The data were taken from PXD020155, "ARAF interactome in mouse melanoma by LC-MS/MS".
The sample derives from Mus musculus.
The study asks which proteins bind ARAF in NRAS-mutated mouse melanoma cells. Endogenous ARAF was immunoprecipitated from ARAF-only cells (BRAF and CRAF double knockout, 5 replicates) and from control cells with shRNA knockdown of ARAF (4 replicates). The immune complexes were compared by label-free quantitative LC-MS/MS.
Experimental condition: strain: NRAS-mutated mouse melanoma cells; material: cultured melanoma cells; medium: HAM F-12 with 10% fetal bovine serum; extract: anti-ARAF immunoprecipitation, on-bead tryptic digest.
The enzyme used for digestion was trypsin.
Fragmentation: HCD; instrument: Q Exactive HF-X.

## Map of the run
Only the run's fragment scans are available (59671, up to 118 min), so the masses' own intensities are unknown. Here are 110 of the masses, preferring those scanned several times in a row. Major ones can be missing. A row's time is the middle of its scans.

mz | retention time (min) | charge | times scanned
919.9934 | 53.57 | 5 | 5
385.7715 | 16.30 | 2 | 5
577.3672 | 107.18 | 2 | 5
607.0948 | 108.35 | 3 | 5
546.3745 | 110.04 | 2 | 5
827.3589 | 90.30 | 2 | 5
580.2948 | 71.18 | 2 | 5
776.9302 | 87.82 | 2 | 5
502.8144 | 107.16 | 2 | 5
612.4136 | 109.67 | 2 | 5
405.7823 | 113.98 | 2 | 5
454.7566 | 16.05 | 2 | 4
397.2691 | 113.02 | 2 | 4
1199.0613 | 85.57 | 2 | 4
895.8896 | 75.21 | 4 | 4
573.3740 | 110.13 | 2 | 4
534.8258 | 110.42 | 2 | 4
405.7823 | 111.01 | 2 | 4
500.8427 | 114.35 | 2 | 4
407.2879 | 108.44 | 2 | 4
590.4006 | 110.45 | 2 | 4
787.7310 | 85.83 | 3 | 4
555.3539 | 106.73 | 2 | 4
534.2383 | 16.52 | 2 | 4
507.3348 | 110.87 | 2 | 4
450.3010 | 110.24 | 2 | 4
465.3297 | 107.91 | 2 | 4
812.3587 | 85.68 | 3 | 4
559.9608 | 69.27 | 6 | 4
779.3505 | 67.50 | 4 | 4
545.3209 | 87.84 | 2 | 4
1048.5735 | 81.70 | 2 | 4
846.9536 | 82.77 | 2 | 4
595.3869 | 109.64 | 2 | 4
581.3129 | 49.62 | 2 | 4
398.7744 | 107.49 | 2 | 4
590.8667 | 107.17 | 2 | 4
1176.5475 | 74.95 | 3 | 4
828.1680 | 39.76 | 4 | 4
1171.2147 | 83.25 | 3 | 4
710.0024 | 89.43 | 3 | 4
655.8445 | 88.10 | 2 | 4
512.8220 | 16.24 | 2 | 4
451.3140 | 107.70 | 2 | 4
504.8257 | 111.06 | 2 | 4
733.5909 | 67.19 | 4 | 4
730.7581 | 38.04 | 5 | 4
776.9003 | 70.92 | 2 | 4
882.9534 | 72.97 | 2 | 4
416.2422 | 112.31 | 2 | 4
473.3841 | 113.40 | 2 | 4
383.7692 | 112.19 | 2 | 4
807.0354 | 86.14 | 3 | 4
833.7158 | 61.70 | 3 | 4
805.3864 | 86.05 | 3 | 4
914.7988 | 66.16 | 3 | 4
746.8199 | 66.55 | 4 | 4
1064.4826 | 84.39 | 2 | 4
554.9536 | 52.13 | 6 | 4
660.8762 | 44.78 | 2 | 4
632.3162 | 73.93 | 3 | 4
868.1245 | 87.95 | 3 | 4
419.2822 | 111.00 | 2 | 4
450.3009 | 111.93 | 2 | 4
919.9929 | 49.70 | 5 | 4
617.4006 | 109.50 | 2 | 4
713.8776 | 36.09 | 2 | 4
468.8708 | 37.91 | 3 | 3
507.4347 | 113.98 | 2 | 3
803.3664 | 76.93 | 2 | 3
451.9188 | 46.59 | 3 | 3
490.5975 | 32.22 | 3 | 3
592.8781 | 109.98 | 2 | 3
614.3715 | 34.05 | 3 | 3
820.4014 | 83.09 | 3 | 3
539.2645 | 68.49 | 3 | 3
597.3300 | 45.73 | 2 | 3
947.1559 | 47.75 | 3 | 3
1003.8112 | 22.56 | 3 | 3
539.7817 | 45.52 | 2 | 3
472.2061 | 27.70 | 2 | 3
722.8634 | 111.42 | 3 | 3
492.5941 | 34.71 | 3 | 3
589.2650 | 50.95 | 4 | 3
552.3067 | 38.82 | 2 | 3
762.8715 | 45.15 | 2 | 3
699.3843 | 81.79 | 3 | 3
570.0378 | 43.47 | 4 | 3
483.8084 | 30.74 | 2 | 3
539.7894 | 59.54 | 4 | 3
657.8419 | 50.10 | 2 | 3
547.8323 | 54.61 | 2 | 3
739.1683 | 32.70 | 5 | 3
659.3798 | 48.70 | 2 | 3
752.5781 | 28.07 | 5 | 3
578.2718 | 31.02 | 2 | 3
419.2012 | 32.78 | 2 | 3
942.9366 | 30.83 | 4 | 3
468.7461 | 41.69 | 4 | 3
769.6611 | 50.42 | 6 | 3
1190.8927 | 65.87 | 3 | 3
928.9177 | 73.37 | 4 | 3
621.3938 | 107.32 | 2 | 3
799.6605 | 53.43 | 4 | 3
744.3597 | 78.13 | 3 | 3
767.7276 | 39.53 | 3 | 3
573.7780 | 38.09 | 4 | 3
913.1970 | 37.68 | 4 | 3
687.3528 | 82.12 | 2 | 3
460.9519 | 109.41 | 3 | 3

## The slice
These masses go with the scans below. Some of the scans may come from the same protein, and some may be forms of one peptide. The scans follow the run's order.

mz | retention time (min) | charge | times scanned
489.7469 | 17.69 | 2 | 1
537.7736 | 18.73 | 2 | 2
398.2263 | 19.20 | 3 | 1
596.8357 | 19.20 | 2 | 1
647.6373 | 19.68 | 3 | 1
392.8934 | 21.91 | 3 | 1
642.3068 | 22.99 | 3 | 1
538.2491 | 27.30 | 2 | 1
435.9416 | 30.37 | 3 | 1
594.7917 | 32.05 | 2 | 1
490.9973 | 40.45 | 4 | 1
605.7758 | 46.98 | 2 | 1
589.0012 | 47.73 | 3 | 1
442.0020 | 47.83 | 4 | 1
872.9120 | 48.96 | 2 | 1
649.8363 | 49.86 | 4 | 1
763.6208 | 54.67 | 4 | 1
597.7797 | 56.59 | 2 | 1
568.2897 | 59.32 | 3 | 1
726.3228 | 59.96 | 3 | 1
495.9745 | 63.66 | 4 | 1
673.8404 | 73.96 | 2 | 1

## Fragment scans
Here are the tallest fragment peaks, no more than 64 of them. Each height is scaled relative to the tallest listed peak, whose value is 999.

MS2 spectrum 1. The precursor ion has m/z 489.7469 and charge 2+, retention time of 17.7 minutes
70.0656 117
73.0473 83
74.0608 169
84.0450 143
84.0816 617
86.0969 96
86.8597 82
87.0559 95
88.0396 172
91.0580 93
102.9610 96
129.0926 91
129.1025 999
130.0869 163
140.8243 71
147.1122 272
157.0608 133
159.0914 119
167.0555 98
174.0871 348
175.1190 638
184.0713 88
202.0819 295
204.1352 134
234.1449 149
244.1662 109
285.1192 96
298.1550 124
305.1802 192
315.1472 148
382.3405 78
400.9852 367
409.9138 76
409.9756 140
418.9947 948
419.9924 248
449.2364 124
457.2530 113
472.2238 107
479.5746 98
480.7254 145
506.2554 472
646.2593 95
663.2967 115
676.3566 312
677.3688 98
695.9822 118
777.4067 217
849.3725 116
Fragment annotation: {"y1 +K": 147.1122, "y2 +S": 234.1449, "y4 +SQ": 449.2364, "y5 +G": 506.2554, "y7 +GL": 676.3566, "y8 +T": 777.4067, "b2 +NS": 202.0819, "y1-18": 129.1025, "y1-17": 130.0869, "b2-18": 184.0713, "b3-18": 285.1192, "a1": 87.0559, "a2": 174.0871, "imm T": 74.0608, "imm Q-17": 84.0450, "imm K-17": 84.0816, "imm L/I": 86.0969}
Candidates:
1) NSTGLGSQSK (confidence 99%)
From: Trinucleotide repeat-containing gene 6A protein (Tnrc6a, Q3UHK8)

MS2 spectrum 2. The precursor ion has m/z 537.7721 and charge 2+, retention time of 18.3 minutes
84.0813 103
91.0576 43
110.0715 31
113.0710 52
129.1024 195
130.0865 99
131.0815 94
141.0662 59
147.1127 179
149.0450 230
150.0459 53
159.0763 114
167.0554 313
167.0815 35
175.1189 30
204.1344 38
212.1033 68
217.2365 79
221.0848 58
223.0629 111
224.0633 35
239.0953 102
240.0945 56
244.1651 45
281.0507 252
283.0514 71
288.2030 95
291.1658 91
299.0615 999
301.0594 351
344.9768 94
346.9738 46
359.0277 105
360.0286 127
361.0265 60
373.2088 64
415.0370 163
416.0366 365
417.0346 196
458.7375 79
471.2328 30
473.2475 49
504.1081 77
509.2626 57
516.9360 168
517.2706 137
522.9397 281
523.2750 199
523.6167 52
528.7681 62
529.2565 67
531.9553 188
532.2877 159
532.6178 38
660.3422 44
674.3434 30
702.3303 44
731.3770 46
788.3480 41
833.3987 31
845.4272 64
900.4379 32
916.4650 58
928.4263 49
Fragment annotation: {"y1 +K": 147.1127, "y3 +PE": 373.2088, "y5 +RM": 660.3422, "y6 +A": 731.3770, "y7 +N": 845.4272, "y8 +A": 916.4650, "y8(2+)": 458.7375, "y9(2+) +T": 509.2626, "b2 +GT": 159.0763, "b7": 702.3303, "b9 +PE": 928.4263, "y1-18": 129.1024, "y1-17": 130.0865, "b2-18": 141.0662, "b3-18": 212.1033, "a2": 131.0815, "a7": 674.3434, "a9": 900.4379, "precursor-18(2+)": 528.7681, "precursor-17(2+)": 529.2565, "imm K-17": 84.0813}
Candidates:
1) GTANARMPEK (confidence 99%)
From: Large ribosomal subunit protein eL19 (Rpl19, P84099)

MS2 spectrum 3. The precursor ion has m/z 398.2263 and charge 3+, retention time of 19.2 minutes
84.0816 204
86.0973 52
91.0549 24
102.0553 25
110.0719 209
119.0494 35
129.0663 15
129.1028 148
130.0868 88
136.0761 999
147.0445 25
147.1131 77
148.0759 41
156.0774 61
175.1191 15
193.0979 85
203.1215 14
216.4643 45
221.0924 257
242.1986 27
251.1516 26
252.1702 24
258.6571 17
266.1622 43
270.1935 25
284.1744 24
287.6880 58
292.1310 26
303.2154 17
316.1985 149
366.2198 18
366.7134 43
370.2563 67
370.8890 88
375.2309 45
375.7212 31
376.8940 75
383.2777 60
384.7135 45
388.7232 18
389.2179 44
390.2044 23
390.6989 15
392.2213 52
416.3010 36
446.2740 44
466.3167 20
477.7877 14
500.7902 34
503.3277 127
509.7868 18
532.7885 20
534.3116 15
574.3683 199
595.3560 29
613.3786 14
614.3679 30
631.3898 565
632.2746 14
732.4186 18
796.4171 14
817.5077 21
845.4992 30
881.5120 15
Fragment annotation: {"y1 +K": 147.1131, "y2 +H": 284.1744, "y4 +HI": 534.3116, "b2 +RI": 270.1935, "b3 +L": 383.2777, "b6 +M(+15.99)EH": 796.4171, "y1-18": 129.1028, "y1-17": 130.0868, "y2-18": 266.1622, "b4-64": 466.3167, "b5-64": 595.3560, "b6-64": 732.4186, "b7-64": 845.4992, "a2": 242.1986, "precursor-64(3+)": 376.8940, "precursor-18(3+)": 392.2213, "imm K-17": 84.0816, "imm L/I": 86.0973, "imm E": 102.0553, "imm H": 110.0719}
Candidates:
1) RILM(+15.99)EHIHK (confidence 90%)
From: Large ribosomal subunit protein eL19 (Rpl19, P84099)
Looks chimeric with: YGASLRK/2 at m/z 397.73, with b2 221.0924, b3 292.1310, y2 303.2154, y3 416.3010, y5 574.3683, y6 631.3898

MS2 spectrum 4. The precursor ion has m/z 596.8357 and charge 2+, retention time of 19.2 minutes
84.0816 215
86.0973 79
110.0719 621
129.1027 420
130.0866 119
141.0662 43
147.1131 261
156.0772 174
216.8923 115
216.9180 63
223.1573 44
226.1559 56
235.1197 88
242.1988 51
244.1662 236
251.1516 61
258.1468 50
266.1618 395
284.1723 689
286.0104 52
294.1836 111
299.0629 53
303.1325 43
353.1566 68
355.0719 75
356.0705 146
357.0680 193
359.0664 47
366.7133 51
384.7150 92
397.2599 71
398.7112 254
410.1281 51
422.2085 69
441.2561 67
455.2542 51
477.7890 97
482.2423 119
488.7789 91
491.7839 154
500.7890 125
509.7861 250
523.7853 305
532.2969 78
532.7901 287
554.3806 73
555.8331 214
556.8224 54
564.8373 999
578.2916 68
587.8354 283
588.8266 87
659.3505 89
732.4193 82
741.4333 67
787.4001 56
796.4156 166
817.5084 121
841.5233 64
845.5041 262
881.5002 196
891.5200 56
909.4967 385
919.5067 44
The same neutral mass as scan 3, at another charge and at about the same time. The peaks in common include scan 3's b6, y1 and y2.
Fragment annotation: {"y1 +K": 147.1131, "y2 +H": 284.1723, "y3 +I": 397.2599, "b5": 659.3505, "b6 +H": 796.4156, "b6(2+)": 398.7112, "b7 +I": 909.4967, "b7(2+)": 455.2542, "b8(2+) +H": 523.7853, "y1-18": 129.1027, "y1-17": 130.0866, "y2-18": 266.1618, "y8-18(2+)": 509.7861, "b6-64": 732.4193, "b7-64": 845.5041, "a2": 242.1988, "a7": 881.5002, "precursor-64(2+)": 564.8373, "precursor-18(2+)": 587.8354, "imm K-17": 84.0816, "imm L/I": 86.0973, "imm H": 110.0719}
Candidates:
1) RILM(+15.99)EHIHK (confidence 95%)
From: Large ribosomal subunit protein eL19 (Rpl19, P84099)

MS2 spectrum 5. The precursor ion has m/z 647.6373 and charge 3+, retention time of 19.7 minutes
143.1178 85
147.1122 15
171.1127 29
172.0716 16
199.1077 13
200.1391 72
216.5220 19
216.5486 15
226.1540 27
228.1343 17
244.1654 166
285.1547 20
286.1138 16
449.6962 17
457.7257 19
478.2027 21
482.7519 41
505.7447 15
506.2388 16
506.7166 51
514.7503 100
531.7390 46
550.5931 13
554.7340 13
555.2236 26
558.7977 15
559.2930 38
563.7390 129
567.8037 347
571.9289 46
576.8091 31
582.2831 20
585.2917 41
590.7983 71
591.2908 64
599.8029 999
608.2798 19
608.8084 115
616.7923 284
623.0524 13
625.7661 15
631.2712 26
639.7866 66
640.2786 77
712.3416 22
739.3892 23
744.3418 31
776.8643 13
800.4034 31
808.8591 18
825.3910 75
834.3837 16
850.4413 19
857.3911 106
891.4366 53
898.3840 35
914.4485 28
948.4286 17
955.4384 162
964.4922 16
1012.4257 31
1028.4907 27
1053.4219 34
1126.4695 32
Fragment annotation: {"y13(2+)": 744.3418, "y14(2+) +E": 808.8591, "y15(2+) +P": 857.3911, "y15(3+)": 571.9289, "b2 +NI": 228.1343, "y8-17": 1012.4257, "y8-17(2+)": 506.7166, "y13-64(2+)": 712.3416, "y14-64(2+)": 776.8643, "y15-64(2+)": 825.3910, "a2": 200.1391}
Candidates:
1) NIPEASGRSDQQAQM(+15.99)HR (confidence 90%)
From: Trinucleotide repeat-containing gene 6A protein (Tnrc6a, Q3UHK8)

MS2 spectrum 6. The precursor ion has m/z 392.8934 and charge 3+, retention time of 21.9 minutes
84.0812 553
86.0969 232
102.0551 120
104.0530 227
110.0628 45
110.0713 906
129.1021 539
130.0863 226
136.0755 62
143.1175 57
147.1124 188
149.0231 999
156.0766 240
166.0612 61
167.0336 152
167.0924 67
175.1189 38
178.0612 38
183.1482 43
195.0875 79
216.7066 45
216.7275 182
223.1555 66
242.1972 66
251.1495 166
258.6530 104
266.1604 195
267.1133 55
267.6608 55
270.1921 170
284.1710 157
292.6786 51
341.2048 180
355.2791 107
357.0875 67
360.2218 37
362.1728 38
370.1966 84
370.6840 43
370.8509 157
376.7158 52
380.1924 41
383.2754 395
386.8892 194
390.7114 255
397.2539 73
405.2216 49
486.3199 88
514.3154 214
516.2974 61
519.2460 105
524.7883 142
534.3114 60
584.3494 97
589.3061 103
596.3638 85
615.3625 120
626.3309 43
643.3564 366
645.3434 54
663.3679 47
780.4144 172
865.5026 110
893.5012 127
Against scan 4, the neutral mass is about 16.00 Da lighter. The peaks in common include scan 4's y1, y2 and y3. Shifted by that mass, divided by the ion's charge: that scan's b5 to 643.3564, b6 to 780.4144, b6(2+) to 390.7114, b7 to 893.5012.
Fragment annotation: {"y1 +K": 147.1124, "y2 +H": 284.1710, "y3 +I": 397.2539, "y4 +H": 534.3114, "y4(2+)": 267.6608, "b2 +RI": 270.1921, "b3 +L": 383.2754, "b4 +M": 514.3154, "b5 +E": 643.3564, "b6 +H": 780.4144, "b6(2+)": 390.7114, "b7 +I": 893.5012, "y1-18": 129.1021, "y1-17": 130.0863, "y2-18": 266.1604, "y5-18": 645.3434, "b5-17": 626.3309, "a2": 242.1972, "a3": 355.2791, "a4": 486.3199, "a5": 615.3625, "a7": 865.5026, "precursor-18(3+)": 386.8892, "int(HI-28)": 223.1555, "int(HI)": 251.1495, "int(EHI)": 380.1924, "imm K-17": 84.0812, "imm L/I": 86.0969, "imm E": 102.0551, "imm M": 104.0530, "imm H": 110.0713}
Candidates:
1) RILMEHIHK (confidence 99%)
From: Large ribosomal subunit protein eL19 (Rpl19, P84099)

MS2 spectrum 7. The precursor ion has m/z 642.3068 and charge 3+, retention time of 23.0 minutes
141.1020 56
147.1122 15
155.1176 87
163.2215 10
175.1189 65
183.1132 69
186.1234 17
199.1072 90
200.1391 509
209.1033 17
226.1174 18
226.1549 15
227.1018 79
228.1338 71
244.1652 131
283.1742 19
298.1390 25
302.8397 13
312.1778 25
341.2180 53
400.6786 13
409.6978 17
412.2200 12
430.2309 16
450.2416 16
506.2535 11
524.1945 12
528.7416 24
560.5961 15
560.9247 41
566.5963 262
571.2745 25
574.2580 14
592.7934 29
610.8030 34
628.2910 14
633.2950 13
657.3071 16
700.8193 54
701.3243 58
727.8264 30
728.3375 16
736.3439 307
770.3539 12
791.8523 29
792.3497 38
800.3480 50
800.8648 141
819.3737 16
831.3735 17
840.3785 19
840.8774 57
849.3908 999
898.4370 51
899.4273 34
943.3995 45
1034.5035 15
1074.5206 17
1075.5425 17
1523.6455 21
Against scan 5, the neutral mass is about 15.99 Da lighter. The peaks in common include that scan's b2. Shifted by that mass, divided by the ion's charge: scan 5's y13(2+) to 736.3439, y14(2+) to 800.8648, y15(2+) to 849.3908, y15(3+) to 566.5963.
Fragment annotation: {"y1 +R": 175.1189, "y2 +H": 312.1778, "y4 +QM": 571.2745, "y7 +QQA": 898.4370, "y11(2+)": 657.3071, "y12(2+) +S": 700.8193, "y13(2+) +A": 736.3439, "y14(2+) +E": 800.8648, "y15(2+) +P": 849.3908, "y15(3+)": 566.5963, "b2 +NI": 228.1338, "y13-17(2+)": 727.8264, "y14-18(2+)": 791.8523, "y14-17(2+)": 792.3497, "y15-18(2+)": 840.3785, "y15-17(2+)": 840.8774, "b12-18(2+)": 633.2950, "a2": 200.1391, "int(PE-28)": 199.1072, "int(PE)": 227.1018, "int(PEA)": 298.1390, "y12(2+) iso1": 701.3243}
Candidates:
1) NIPEASGRSDQQAQMHR (confidence 99%)
From: Trinucleotide repeat-containing gene 6A protein (Tnrc6a, Q3UHK8)

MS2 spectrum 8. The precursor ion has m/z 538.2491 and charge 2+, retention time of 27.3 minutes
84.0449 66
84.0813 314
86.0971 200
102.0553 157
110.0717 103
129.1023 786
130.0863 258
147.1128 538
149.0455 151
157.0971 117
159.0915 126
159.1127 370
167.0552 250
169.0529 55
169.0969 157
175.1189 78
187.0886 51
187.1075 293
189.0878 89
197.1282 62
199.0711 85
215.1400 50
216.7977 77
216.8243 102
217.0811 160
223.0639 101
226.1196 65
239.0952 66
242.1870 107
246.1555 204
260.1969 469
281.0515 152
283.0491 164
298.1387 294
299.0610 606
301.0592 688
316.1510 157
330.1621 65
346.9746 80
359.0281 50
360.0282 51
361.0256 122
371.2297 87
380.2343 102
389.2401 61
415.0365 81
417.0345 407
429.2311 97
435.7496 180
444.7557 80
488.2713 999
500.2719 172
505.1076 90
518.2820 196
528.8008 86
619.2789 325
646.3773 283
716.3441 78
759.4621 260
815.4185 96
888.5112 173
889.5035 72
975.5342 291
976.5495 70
Fragment annotation: {"y1 +R": 175.1189, "y2 +A": 246.1555, "y6": 619.2789, "b2 +VG": 157.0971, "a2": 129.1023, "imm W": 159.0915}
Candidates:
1) VGGGWGNSDAR (confidence 90%)
From: Trinucleotide repeat-containing gene 6A protein (Tnrc6a, Q3UHK8)
Looks chimeric with: VSELKEELK/2 at m/z 537.81, with y1 147.1128, b2 187.1075, y2 260.1969, b3 316.1510, y3 389.2401, b4 429.2311, y4 518.2820, y5 646.3773, y6 759.4621, b7 815.4185, y8 975.5342

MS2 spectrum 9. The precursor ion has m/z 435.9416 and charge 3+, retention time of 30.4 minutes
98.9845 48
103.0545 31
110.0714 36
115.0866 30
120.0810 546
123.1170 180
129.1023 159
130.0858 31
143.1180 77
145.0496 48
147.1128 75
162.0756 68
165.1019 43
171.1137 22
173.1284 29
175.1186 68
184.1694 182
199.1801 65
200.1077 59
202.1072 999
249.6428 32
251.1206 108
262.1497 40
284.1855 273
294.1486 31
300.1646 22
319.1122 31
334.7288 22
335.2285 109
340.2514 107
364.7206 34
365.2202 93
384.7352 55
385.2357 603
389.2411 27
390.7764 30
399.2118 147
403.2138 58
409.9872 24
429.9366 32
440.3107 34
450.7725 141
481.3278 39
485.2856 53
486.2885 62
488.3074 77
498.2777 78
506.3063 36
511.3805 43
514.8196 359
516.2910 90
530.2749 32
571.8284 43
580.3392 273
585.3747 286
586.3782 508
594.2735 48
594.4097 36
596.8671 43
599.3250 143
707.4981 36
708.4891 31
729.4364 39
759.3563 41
Fragment annotation: {"y1 +R": 175.1186, "y2 +S": 262.1497, "y3 +H": 399.2118, "y3(2+)": 200.1077, "y4 +V": 498.2777, "y4(2+)": 249.6428, "y5 +T": 599.3250, "y5(2+)": 300.1646, "y10(2+)": 596.8671, "b4": 511.3805, "b6 +PV": 707.4981, "a2": 199.1801, "precursor-18(3+)": 429.9366, "imm H": 110.0714}
Candidates:
1) IIRKPVTVHSR (confidence 90%)
From: Large ribosomal subunit protein eL19 (Rpl19, P84099)

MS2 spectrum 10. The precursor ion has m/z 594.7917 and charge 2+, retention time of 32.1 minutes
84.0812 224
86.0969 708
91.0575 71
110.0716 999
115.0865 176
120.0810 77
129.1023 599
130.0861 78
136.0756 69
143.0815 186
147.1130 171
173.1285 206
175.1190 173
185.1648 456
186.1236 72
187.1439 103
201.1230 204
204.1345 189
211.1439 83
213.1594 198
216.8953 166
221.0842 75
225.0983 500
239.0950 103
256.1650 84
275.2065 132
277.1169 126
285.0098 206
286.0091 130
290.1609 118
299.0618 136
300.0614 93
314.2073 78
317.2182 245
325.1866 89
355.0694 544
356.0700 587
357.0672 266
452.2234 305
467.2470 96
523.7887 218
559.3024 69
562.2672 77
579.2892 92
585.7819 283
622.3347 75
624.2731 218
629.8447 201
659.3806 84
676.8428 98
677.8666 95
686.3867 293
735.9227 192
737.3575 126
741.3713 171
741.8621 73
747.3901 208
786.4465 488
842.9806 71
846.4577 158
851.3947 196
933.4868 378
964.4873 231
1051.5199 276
Fragment annotation: {"y1 +R": 175.1190, "y5": 624.2731, "y7 +NI": 851.3947, "y8 +L": 964.4873, "y9 +S": 1051.5199, "b2 +HS": 225.0983, "b4 +LN": 452.2234, "b6 +IG": 622.3347, "b7 +D": 737.3575, "precursor-18(2+)": 585.7819, "imm L/I": 86.0969, "imm H": 110.0716, "imm Y": 136.0756}
Candidates:
1) HSLNIGDYNR (confidence 99%)
From: Trinucleotide repeat-containing gene 6A protein (Tnrc6a, Q3UHK8)

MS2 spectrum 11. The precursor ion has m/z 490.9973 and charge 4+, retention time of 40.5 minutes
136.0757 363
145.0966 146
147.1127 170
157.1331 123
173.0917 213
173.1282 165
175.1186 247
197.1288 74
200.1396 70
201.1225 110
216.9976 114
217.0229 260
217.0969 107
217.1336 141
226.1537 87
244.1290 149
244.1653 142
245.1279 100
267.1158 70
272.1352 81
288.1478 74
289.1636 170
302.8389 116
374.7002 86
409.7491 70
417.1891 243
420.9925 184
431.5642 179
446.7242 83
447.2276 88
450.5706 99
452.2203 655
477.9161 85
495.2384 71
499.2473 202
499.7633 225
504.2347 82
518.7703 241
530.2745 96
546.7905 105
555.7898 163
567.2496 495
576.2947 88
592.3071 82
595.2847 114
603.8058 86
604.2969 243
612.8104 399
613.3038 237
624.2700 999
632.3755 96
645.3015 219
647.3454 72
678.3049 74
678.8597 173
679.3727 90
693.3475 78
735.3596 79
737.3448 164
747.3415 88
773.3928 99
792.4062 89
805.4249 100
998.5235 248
Fragment annotation: {"y1 +R": 175.1186, "y2 +N": 289.1636, "y3 +Y": 452.2203, "y4 +D": 567.2496, "y5 +G": 624.2700, "y6 +I": 737.3448, "b2 +RM": 288.1478, "b3 +E": 417.1891, "b4 +I": 530.2745, "b5 +D": 645.3015, "b6 +K": 773.3928, "b8(2+) +HS": 499.2473, "b9(2+) +L": 555.7898, "b10(2+) +N": 612.8104, "y2-17": 272.1352, "b7-18(2+)": 446.7242, "b9-18(2+)": 546.7905, "b10-18(2+)": 603.8058, "b10-17(2+)": 604.2969, "int(SL-28)": 173.1282, "int(SL)": 201.1225, "int(DK)": 244.1290, "imm Y": 136.0757, "b7-18(2+) iso1": 447.2276}
Candidates:
1) RMEIDKHSLNIGDYNR (confidence 99%)
From: Trinucleotide repeat-containing gene 6A protein (Tnrc6a, Q3UHK8)

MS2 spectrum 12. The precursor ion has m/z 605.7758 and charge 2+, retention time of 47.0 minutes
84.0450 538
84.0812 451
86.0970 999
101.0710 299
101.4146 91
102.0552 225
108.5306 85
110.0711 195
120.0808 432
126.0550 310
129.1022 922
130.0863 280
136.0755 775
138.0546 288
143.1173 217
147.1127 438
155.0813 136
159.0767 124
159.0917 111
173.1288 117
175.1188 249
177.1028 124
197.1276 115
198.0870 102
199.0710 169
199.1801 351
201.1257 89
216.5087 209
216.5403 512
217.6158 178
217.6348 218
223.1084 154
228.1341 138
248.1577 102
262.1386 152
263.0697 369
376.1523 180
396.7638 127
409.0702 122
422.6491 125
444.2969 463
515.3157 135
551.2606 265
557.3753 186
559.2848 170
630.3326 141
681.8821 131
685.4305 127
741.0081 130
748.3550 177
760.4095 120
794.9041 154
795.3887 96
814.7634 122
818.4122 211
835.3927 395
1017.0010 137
Fragment annotation: {"y1 +K": 147.1127, "y2 +D": 262.1386, "y7": 748.3550, "y8 +S": 835.3927, "b2 +M(+15.99)D": 263.0697, "b3 +L": 376.1523, "y1-18": 129.1022, "y1-17": 130.0863, "b2-64": 199.0710, "imm Q-17": 84.0450, "imm K-17": 84.0812, "imm L/I": 86.0970, "imm Q": 101.0710}
Candidates:
1) M(+15.99)DLSGGMLQDK (confidence 99%)
From: Trinucleotide repeat-containing gene 6A protein (Tnrc6a, Q3UHK8)

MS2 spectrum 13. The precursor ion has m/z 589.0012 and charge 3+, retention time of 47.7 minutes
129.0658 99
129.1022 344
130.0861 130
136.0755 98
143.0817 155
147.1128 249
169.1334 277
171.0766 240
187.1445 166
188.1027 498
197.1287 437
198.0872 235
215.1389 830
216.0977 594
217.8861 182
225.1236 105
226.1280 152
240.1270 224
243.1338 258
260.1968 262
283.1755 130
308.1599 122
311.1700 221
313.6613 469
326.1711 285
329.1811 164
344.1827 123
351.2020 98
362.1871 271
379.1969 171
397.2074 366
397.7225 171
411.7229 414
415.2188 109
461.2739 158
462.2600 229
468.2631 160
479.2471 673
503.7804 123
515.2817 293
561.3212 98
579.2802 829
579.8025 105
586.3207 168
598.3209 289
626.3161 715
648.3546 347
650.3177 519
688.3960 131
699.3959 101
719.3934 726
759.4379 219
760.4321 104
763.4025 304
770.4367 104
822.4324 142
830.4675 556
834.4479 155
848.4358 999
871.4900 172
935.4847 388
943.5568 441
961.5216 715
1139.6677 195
Fragment annotation: {"y1 +K": 147.1128, "y5": 461.2739, "y7 +NL": 688.3960, "y8 +A": 759.4379, "y9 +A": 830.4675, "y10 +I": 943.5568, "y12 +PV": 1139.6677, "b4": 479.2471, "b4(2+)": 240.1270, "b5 +F": 626.3161, "b5(2+)": 313.6613, "b6(2+) +P": 362.1871, "b7 +V": 822.4324, "b7(2+)": 411.7229, "b8(2+) +I": 468.2631, "b9(2+) +A": 503.7804, "y1-18": 129.1022, "y1-17": 130.0861, "a5": 598.3209, "int(GSA-18)": 198.0872, "int(GSA)": 216.0977, "int(LGSA)": 329.1811}
Candidates:
1) RGQHFPVIAANLGSAVK (confidence 99%)
From: Trinucleotide repeat-containing gene 6A protein (Tnrc6a, Q3UHK8)
Looks chimeric with: EITALAPSTM(+15.99)K/2 at m/z 589.31, with b2 243.1338, b3 344.1827, b4 415.2188, y5 579.2802, y6 650.3177, y7 763.4025, y9 935.4847

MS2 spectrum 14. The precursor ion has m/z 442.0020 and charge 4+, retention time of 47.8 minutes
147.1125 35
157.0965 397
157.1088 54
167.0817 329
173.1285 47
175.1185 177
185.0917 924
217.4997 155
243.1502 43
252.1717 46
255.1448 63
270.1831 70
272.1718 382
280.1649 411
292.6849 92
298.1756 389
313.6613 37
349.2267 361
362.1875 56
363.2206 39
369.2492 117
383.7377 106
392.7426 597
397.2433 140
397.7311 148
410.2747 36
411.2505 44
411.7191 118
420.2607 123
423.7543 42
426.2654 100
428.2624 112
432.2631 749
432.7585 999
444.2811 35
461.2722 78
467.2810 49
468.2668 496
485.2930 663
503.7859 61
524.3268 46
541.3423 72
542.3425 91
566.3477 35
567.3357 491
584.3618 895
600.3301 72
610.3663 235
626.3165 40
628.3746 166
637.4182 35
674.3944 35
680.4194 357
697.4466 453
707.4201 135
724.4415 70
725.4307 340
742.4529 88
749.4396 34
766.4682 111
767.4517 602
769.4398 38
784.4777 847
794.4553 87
The same neutral mass as scan 13, at another charge and at about the same time. Recurring here: scan 13's b5, b5(2+), b6(2+), b7(2+), b8(2+), b9(2+), y1 and y5.
Fragment annotation: {"y1 +K": 147.1125, "y5": 461.2722, "b5": 626.3165, "b5(2+)": 313.6613, "b6(2+) +P": 362.1875, "b7(2+) +V": 411.7191, "b8(2+) +I": 468.2668, "b9(2+) +A": 503.7859}
Candidates:
1) RGQHFPVIAANLGSAVK (confidence 90%)
From: Trinucleotide repeat-containing gene 6A protein (Tnrc6a, Q3UHK8)

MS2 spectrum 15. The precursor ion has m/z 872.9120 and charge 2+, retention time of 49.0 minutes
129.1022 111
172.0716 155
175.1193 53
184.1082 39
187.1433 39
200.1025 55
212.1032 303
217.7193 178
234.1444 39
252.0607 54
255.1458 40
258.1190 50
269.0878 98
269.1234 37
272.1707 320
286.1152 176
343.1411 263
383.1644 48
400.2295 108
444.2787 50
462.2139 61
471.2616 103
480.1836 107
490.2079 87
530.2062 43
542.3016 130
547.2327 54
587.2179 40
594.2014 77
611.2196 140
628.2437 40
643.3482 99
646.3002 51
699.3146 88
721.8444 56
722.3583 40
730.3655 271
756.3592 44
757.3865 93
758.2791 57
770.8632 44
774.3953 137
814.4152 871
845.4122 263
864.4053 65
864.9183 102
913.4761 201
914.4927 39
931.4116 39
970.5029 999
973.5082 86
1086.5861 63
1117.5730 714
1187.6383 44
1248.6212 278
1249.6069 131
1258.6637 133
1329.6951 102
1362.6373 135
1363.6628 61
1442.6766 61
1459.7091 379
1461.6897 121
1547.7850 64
Fragment annotation: {"y1 +R": 175.1193, "y2 +P": 272.1707, "y3 +Q": 400.2295, "y4 +A": 471.2616, "y5 +A": 542.3016, "y6 +T": 643.3482, "y7 +N": 757.3865, "y8 +G": 814.4152, "y9 +V": 913.4761, "y10 +G": 970.5029, "y11 +F": 1117.5730, "y12 +M": 1248.6212, "y13 +N": 1362.6373, "y14 +P": 1459.7091, "y14(2+)": 730.3655, "b2 +NG": 172.0716, "b3 +N": 286.1152, "b4 +P": 383.1644, "b6 +NM": 628.2437, "b9 +FGV": 931.4116, "y2-17": 255.1458, "y14-17": 1442.6766, "y14-17(2+)": 721.8444, "b3-17": 269.0878, "b5-17": 480.1836, "b6-17": 611.2196, "b7-17": 758.2791, "a3": 258.1190, "precursor-17(2+)": 864.4053, "int(NP-28)": 184.1082, "int(AQ)": 200.1025, "int(NP)": 212.1032, "int(GNP)": 269.1234, "int(PNM)": 343.1411, "int(PNMF)": 490.2079, "int(PNMFG)": 547.2327, "int(PNMFGV)": 646.3002}
Candidates:
1) NGNPNMFGVGNTAAQPR (confidence 99%)
From: Trinucleotide repeat-containing gene 6A protein (Tnrc6a, Q3UHK8)

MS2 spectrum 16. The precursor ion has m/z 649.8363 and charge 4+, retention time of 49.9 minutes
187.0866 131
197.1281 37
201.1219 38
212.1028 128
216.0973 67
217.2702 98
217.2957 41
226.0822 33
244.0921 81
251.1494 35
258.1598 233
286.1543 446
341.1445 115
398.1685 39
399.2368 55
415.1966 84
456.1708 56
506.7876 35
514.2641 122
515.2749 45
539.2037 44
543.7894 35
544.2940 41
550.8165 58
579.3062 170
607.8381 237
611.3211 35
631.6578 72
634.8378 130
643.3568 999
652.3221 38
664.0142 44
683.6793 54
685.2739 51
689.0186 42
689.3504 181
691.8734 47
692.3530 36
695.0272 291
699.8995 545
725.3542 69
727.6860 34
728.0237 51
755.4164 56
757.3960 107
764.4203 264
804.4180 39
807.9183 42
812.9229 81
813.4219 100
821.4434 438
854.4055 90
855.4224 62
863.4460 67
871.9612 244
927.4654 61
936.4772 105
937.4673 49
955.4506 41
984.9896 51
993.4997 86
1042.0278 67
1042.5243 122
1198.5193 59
Fragment annotation: {"y9(2+)": 550.8165, "y10(2+) +N": 607.8381, "y11(2+) +A": 643.3568, "y12(2+) +I": 699.8995, "y13(2+) +E": 764.4203, "y14(2+) +N": 821.4434, "y15(2+) +T": 871.9612, "y16(2+) +E": 936.4772, "y17(2+) +N": 993.4997, "y18(2+) +P": 1042.0278, "y18(3+)": 695.0272, "b2 +VW": 286.1543, "b3 +L": 399.2368, "b4 +D": 514.2641, "b5 +P": 611.3211, "b6 +N": 725.3542, "b7 +E": 854.4055, "b8 +T": 955.4506, "b10 +NE": 1198.5193, "y8-17(2+)": 506.7876, "y11-17(2+)": 634.8378, "y13-18(2+)": 755.4164, "y14-17(2+)": 812.9229, "y15-17(2+)": 863.4460, "y16-18(2+)": 927.4654, "y17-17(2+)": 984.9896, "a2": 258.1598, "int(PN)": 212.1028, "int(TN)": 216.0973, "int(NE-18)": 226.0822, "int(NE)": 244.0921, "int(PNE)": 341.1445, "int(WLD)": 415.1966, "int(DPNE)": 456.1708, "int(PNETNE)": 685.2739, "y14-17(2+) iso1": 813.4219, "y18(2+) iso1": 1042.5243}
Candidates:
1) VWLDPNETNEIANANSRQQIRK (confidence 99%)
From: Large ribosomal subunit protein eL19 (Rpl19, P84099)

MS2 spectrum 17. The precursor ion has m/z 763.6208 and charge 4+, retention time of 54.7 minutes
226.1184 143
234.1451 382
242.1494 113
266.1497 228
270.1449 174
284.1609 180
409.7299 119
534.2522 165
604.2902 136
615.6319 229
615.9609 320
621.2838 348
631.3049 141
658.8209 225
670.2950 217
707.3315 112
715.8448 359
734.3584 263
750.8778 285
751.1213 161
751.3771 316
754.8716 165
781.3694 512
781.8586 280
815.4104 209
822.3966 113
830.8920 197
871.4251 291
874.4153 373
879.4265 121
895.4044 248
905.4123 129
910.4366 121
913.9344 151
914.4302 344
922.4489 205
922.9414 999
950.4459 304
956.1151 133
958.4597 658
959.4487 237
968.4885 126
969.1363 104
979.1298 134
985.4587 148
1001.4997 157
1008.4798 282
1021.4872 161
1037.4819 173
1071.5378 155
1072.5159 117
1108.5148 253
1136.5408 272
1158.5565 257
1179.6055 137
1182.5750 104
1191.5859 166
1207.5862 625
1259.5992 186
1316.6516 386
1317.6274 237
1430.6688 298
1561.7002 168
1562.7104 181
Fragment annotation: {"y2 +SK": 234.1451, "y5 +NGE": 534.2522, "y6 +S": 621.2838, "y7 +L": 734.3584, "y8 +H": 871.4251, "y9 +S": 958.4597, "y10 +L": 1071.5378, "y11 +S": 1158.5565, "y12 +T": 1259.5992, "y13 +G": 1316.6516, "y13(2+)": 658.8209, "y14 +N": 1430.6688, "y14(2+)": 715.8448, "y15 +M": 1561.7002, "y15(2+)": 781.3694, "y16(2+) +V": 830.8920, "y17(2+) +S": 874.4153, "y18(2+) +P": 922.9414, "y18(3+)": 615.6319, "y23(2+)": 1191.5859, "b6": 670.2950, "b8 +PQ": 895.4044, "b9 +I": 1008.4798, "b10 +Q": 1136.5408, "b11 +A": 1207.5862, "b11(2+)": 604.2902, "b28(3+)": 969.1363, "y14-17(2+)": 707.3315, "y16-17(2+)": 822.3966, "y18-18(2+)": 913.9344, "y18-17(2+)": 914.4302, "y23-18(2+)": 1182.5750, "b3-18": 270.1449, "int(PQ)": 226.1184, "int(QI)": 242.1494, "int(PSV-18)": 266.1497, "int(PSV)": 284.1609, "y18(3+) iso1": 615.9609, "y15 iso1": 1562.7104}
Candidates:
1) VSTMNHPQIQAPSVMNGTSLSHLSNGESK (confidence 99%)
From: Trinucleotide repeat-containing gene 6A protein (Tnrc6a, Q3UHK8)

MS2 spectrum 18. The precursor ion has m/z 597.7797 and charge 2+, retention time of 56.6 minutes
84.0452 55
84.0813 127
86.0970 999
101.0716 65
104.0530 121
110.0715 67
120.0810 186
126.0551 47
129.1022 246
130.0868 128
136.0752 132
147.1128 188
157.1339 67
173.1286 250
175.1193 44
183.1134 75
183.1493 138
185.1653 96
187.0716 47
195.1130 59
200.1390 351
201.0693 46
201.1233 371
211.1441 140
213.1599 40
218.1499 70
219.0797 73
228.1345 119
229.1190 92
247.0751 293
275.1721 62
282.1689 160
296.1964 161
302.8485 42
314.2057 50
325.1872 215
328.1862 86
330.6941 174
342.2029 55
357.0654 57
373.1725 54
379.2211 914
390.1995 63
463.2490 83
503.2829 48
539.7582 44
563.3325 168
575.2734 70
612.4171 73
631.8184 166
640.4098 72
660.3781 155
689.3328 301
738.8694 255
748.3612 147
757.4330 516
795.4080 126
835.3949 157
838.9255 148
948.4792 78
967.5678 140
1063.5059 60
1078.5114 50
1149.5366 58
Compared with scan 12, the neutral mass is about 15.99 Da lighter. The peaks in common include that scan's y1, y7 and y8. Moved by the same mass: scan 12's b2 to 247.0751.
Fragment annotation: {"y1 +K": 147.1128, "y3 +QD": 390.1995, "y4 +L": 503.2829, "y7 +GGM": 748.3612, "y8 +S": 835.3949, "y9 +L": 948.4792, "y10 +D": 1063.5059, "b2 +MD": 247.0751, "y1-18": 129.1022, "y1-17": 130.0868, "y3-17": 373.1725, "a2": 219.0797, "imm Q-17": 84.0452, "imm K-17": 84.0813, "imm L/I": 86.0970, "imm Q": 101.0716, "imm M": 104.0530}
Candidates:
1) MDLSGGMLQDK (confidence 99%)
From: Trinucleotide repeat-containing gene 6A protein (Tnrc6a, Q3UHK8)
Looks chimeric with: NLPLPPPPPPR/2 at m/z 597.85, with y1 175.1193, b2 228.1345, b3 325.1872, y5 563.3325, y6 660.3781, y7 757.4330, y9 967.5678

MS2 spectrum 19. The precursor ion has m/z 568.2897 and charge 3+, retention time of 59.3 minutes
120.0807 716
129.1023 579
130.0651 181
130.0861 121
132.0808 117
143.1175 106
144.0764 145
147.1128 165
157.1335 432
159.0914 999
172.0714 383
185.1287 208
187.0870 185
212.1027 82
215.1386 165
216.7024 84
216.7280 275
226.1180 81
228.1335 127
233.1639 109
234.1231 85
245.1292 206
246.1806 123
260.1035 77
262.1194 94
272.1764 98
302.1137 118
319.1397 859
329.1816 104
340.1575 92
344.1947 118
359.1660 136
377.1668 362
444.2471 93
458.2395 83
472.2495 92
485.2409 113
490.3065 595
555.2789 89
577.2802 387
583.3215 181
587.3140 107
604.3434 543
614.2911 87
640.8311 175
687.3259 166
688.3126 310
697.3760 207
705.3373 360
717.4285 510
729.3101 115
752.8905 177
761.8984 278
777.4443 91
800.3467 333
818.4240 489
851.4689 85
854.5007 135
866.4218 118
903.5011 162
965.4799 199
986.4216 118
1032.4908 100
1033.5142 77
Fragment annotation: {"y1 +K": 147.1128, "y2 +V": 246.1806, "y4 +PF": 490.3065, "y5 +N": 604.3434, "y6 +I": 717.4285, "y7 +W": 903.5011, "b5": 485.2409, "b6 +E": 614.2911, "b7 +D": 729.3101, "b8 +A": 800.3467, "b9 +W": 986.4216, "y1-18": 129.1023, "y1-17": 130.0861, "y5-17": 587.3140, "b4-17": 340.1575, "b5-18(2+)": 234.1231, "int(PFV)": 344.1947, "int(NPFV)": 458.2395, "imm F": 120.0807, "imm W": 159.0914}
Candidates:
1) GGNKQEDAWINPFVK (confidence 99%)
From: Trinucleotide repeat-containing gene 6A protein (Tnrc6a, Q3UHK8)

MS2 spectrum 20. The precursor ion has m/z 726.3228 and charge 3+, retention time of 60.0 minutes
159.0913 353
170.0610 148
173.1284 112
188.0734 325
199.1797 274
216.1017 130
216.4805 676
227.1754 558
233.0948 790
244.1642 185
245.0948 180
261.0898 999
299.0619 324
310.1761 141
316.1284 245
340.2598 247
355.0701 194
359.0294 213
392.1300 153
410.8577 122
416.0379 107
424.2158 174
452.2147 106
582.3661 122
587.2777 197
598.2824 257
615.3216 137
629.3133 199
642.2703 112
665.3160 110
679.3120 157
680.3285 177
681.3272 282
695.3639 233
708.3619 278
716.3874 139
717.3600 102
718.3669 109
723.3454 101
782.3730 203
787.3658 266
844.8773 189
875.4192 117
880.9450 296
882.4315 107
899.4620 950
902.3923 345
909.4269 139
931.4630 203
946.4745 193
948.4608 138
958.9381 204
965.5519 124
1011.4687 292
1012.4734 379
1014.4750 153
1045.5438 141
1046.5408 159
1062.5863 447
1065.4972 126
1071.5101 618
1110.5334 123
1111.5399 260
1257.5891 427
Fragment annotation: {"y2 +YK": 310.1761, "y3 +N": 424.2158, "y4 +Y": 587.2777, "y7 +PSK": 899.4620, "y8 +D": 1014.4750, "y9 +G": 1071.5101, "y10 +W": 1257.5891, "y14(2+)": 787.3658, "y15(2+) +D": 844.8773, "y16(2+) +D": 902.3923, "y17(2+) +I": 958.9381, "b2 +ME": 261.0898, "y7-17": 882.4315, "a2": 233.0948, "imm W": 159.0913}
Candidates:
1) MEIDDGTSAWGDPSKYNYK (confidence 99%)
From: Trinucleotide repeat-containing gene 6A protein (Tnrc6a, Q3UHK8)

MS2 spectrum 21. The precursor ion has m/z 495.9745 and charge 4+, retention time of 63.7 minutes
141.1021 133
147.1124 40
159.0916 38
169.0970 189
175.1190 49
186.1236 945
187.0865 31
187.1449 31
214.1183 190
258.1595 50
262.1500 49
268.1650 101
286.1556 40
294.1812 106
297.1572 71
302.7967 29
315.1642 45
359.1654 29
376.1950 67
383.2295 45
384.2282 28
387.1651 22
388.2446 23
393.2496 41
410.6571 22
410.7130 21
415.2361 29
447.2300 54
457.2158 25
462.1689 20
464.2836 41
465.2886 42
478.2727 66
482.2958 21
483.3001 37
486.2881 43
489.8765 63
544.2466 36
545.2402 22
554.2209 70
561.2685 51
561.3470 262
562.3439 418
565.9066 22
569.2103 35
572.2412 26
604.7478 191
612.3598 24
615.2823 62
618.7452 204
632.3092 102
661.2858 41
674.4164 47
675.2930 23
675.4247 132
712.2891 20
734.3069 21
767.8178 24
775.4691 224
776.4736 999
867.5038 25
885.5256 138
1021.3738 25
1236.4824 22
Fragment annotation: {"y1 +R": 175.1190, "y2 +S": 262.1500, "y3 +N": 376.1950, "y4 +A": 447.2300, "y5 +N": 561.2685, "y6 +A": 632.3092, "y13(2+)": 734.3069, "b2 +VW": 286.1556, "b10": 1236.4824, "y3-17": 359.1654, "y5-17": 544.2466, "y6-17": 615.2823, "a2": 258.1595, "imm W": 159.0916}
Candidates:
1) VWLDPNETNEIANANSR with a calcium ion in place of two protons (+37.947 Da) (unlocalised) (confidence 40%)
From: Large ribosomal subunit protein eL19 (Rpl19, P84099), if the peptide is right

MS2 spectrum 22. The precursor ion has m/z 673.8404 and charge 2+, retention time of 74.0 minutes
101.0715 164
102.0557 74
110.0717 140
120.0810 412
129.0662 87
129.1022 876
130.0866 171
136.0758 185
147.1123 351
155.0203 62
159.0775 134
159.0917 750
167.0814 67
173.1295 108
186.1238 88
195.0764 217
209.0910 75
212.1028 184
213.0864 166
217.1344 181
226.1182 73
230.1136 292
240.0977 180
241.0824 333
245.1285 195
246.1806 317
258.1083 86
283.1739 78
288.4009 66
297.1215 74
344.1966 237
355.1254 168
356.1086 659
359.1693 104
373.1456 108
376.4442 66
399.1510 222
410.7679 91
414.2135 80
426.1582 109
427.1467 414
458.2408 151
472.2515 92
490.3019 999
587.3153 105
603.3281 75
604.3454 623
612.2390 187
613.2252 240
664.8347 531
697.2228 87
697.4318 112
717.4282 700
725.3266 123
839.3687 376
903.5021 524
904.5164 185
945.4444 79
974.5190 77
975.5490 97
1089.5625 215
Relative to scan 19, the neutral mass is about 356.18 Da lighter. The peaks in common include scan 19's y1, y2, y4, y5, y6 and y7. Shifted by that mass: scan 19's b6 to 258.1083 (b2 here).
Fragment annotation: {"y1 +K": 147.1123, "y2 +V": 246.1806, "y4 +PF": 490.3019, "y5 +N": 604.3454, "y6 +I": 717.4282, "y7 +W": 903.5021, "y9 +DA": 1089.5625, "b2 +QE": 258.1083, "y1-18": 129.1022, "y1-17": 130.0866, "y5-17": 587.3153, "b2-18": 240.0977, "b2-17": 241.0824, "b3-18": 355.1254, "b3-17": 356.1086, "b4-18": 426.1582, "b4-17": 427.1467, "b5-18": 612.2390, "b5-17": 613.2252, "b6-18": 725.3266, "b7-18": 839.3687, "a1": 101.0715, "a2": 230.1136, "precursor-18(2+)": 664.8347, "int(NP)": 212.1028, "int(PF-28)": 217.1344, "int(PF)": 245.1285, "int(PFV)": 344.1966, "int(NPF)": 359.1693, "int(WIN)": 414.2135, "int(NPFV)": 458.2408, "int(INPF)": 472.2515, "imm E": 102.0557, "imm F": 120.0810, "imm W": 159.0917}
Candidates:
1) QEDAWINPFVK (confidence 99%)
From: Trinucleotide repeat-containing gene 6A protein (Tnrc6a, Q3UHK8)

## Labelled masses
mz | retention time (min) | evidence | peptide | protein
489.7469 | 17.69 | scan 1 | NSTGLGSQSK | Tnrc6a
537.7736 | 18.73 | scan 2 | GTANARMPEK | Rpl19
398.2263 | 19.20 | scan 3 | RILM(+15.99)EHIHK | Rpl19
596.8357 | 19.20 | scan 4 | RILM(+15.99)EHIHK | Rpl19
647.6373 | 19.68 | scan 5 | NIPEASGRSDQQAQM(+15.99)HR | Tnrc6a
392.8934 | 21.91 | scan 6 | RILMEHIHK | Rpl19
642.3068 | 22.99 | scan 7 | NIPEASGRSDQQAQMHR | Tnrc6a
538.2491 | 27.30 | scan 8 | VGGGWGNSDAR | Tnrc6a
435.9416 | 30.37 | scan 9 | IIRKPVTVHSR | Rpl19
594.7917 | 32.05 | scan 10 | HSLNIGDYNR | Tnrc6a
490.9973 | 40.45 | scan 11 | RMEIDKHSLNIGDYNR | Tnrc6a
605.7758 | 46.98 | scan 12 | M(+15.99)DLSGGMLQDK | Tnrc6a
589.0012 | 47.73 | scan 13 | RGQHFPVIAANLGSAVK | Tnrc6a
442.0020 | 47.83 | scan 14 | RGQHFPVIAANLGSAVK | Tnrc6a
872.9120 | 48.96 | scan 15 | NGNPNMFGVGNTAAQPR | Tnrc6a
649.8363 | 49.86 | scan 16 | VWLDPNETNEIANANSRQQIRK | Rpl19
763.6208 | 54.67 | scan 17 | VSTMNHPQIQAPSVMNGTSLSHLSNGESK | Tnrc6a
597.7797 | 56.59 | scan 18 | MDLSGGMLQDK | Tnrc6a
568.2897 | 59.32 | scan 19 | GGNKQEDAWINPFVK | Tnrc6a
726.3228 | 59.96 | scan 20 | MEIDDGTSAWGDPSKYNYK | Tnrc6a
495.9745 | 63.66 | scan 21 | VWLDPNETNEIANANSR and a calcium ion in place of two protons (+37.947 Da), position not fixed by the fragments (only a guess) | Rpl19, if the peptide is right
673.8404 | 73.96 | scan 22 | QEDAWINPFVK | Tnrc6a

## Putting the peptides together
- Scans 1, 5, 7, 8, 10, 11, 12, 13, 14, 15, 17, 18, 19, 20 and 22: 12 peptides of Trinucleotide repeat-containing gene 6A protein (Tnrc6a, Q3UHK8). These scans cover residues 137-153, 270-279, 470-498, 984-1002, 1010-1026, 1177-1191, 1212-1238, 1265-1281 and 1689-1699 of its 1896 residues.
- Scans 2, 3, 4, 6, 9 and 16: 4 peptides of Large ribosomal subunit protein eL19 (Rpl19, P84099). These scans cover residues 22-43, 50-60, 83-92 and 136-144 of its 196 residues. Scan 21 may belong here too.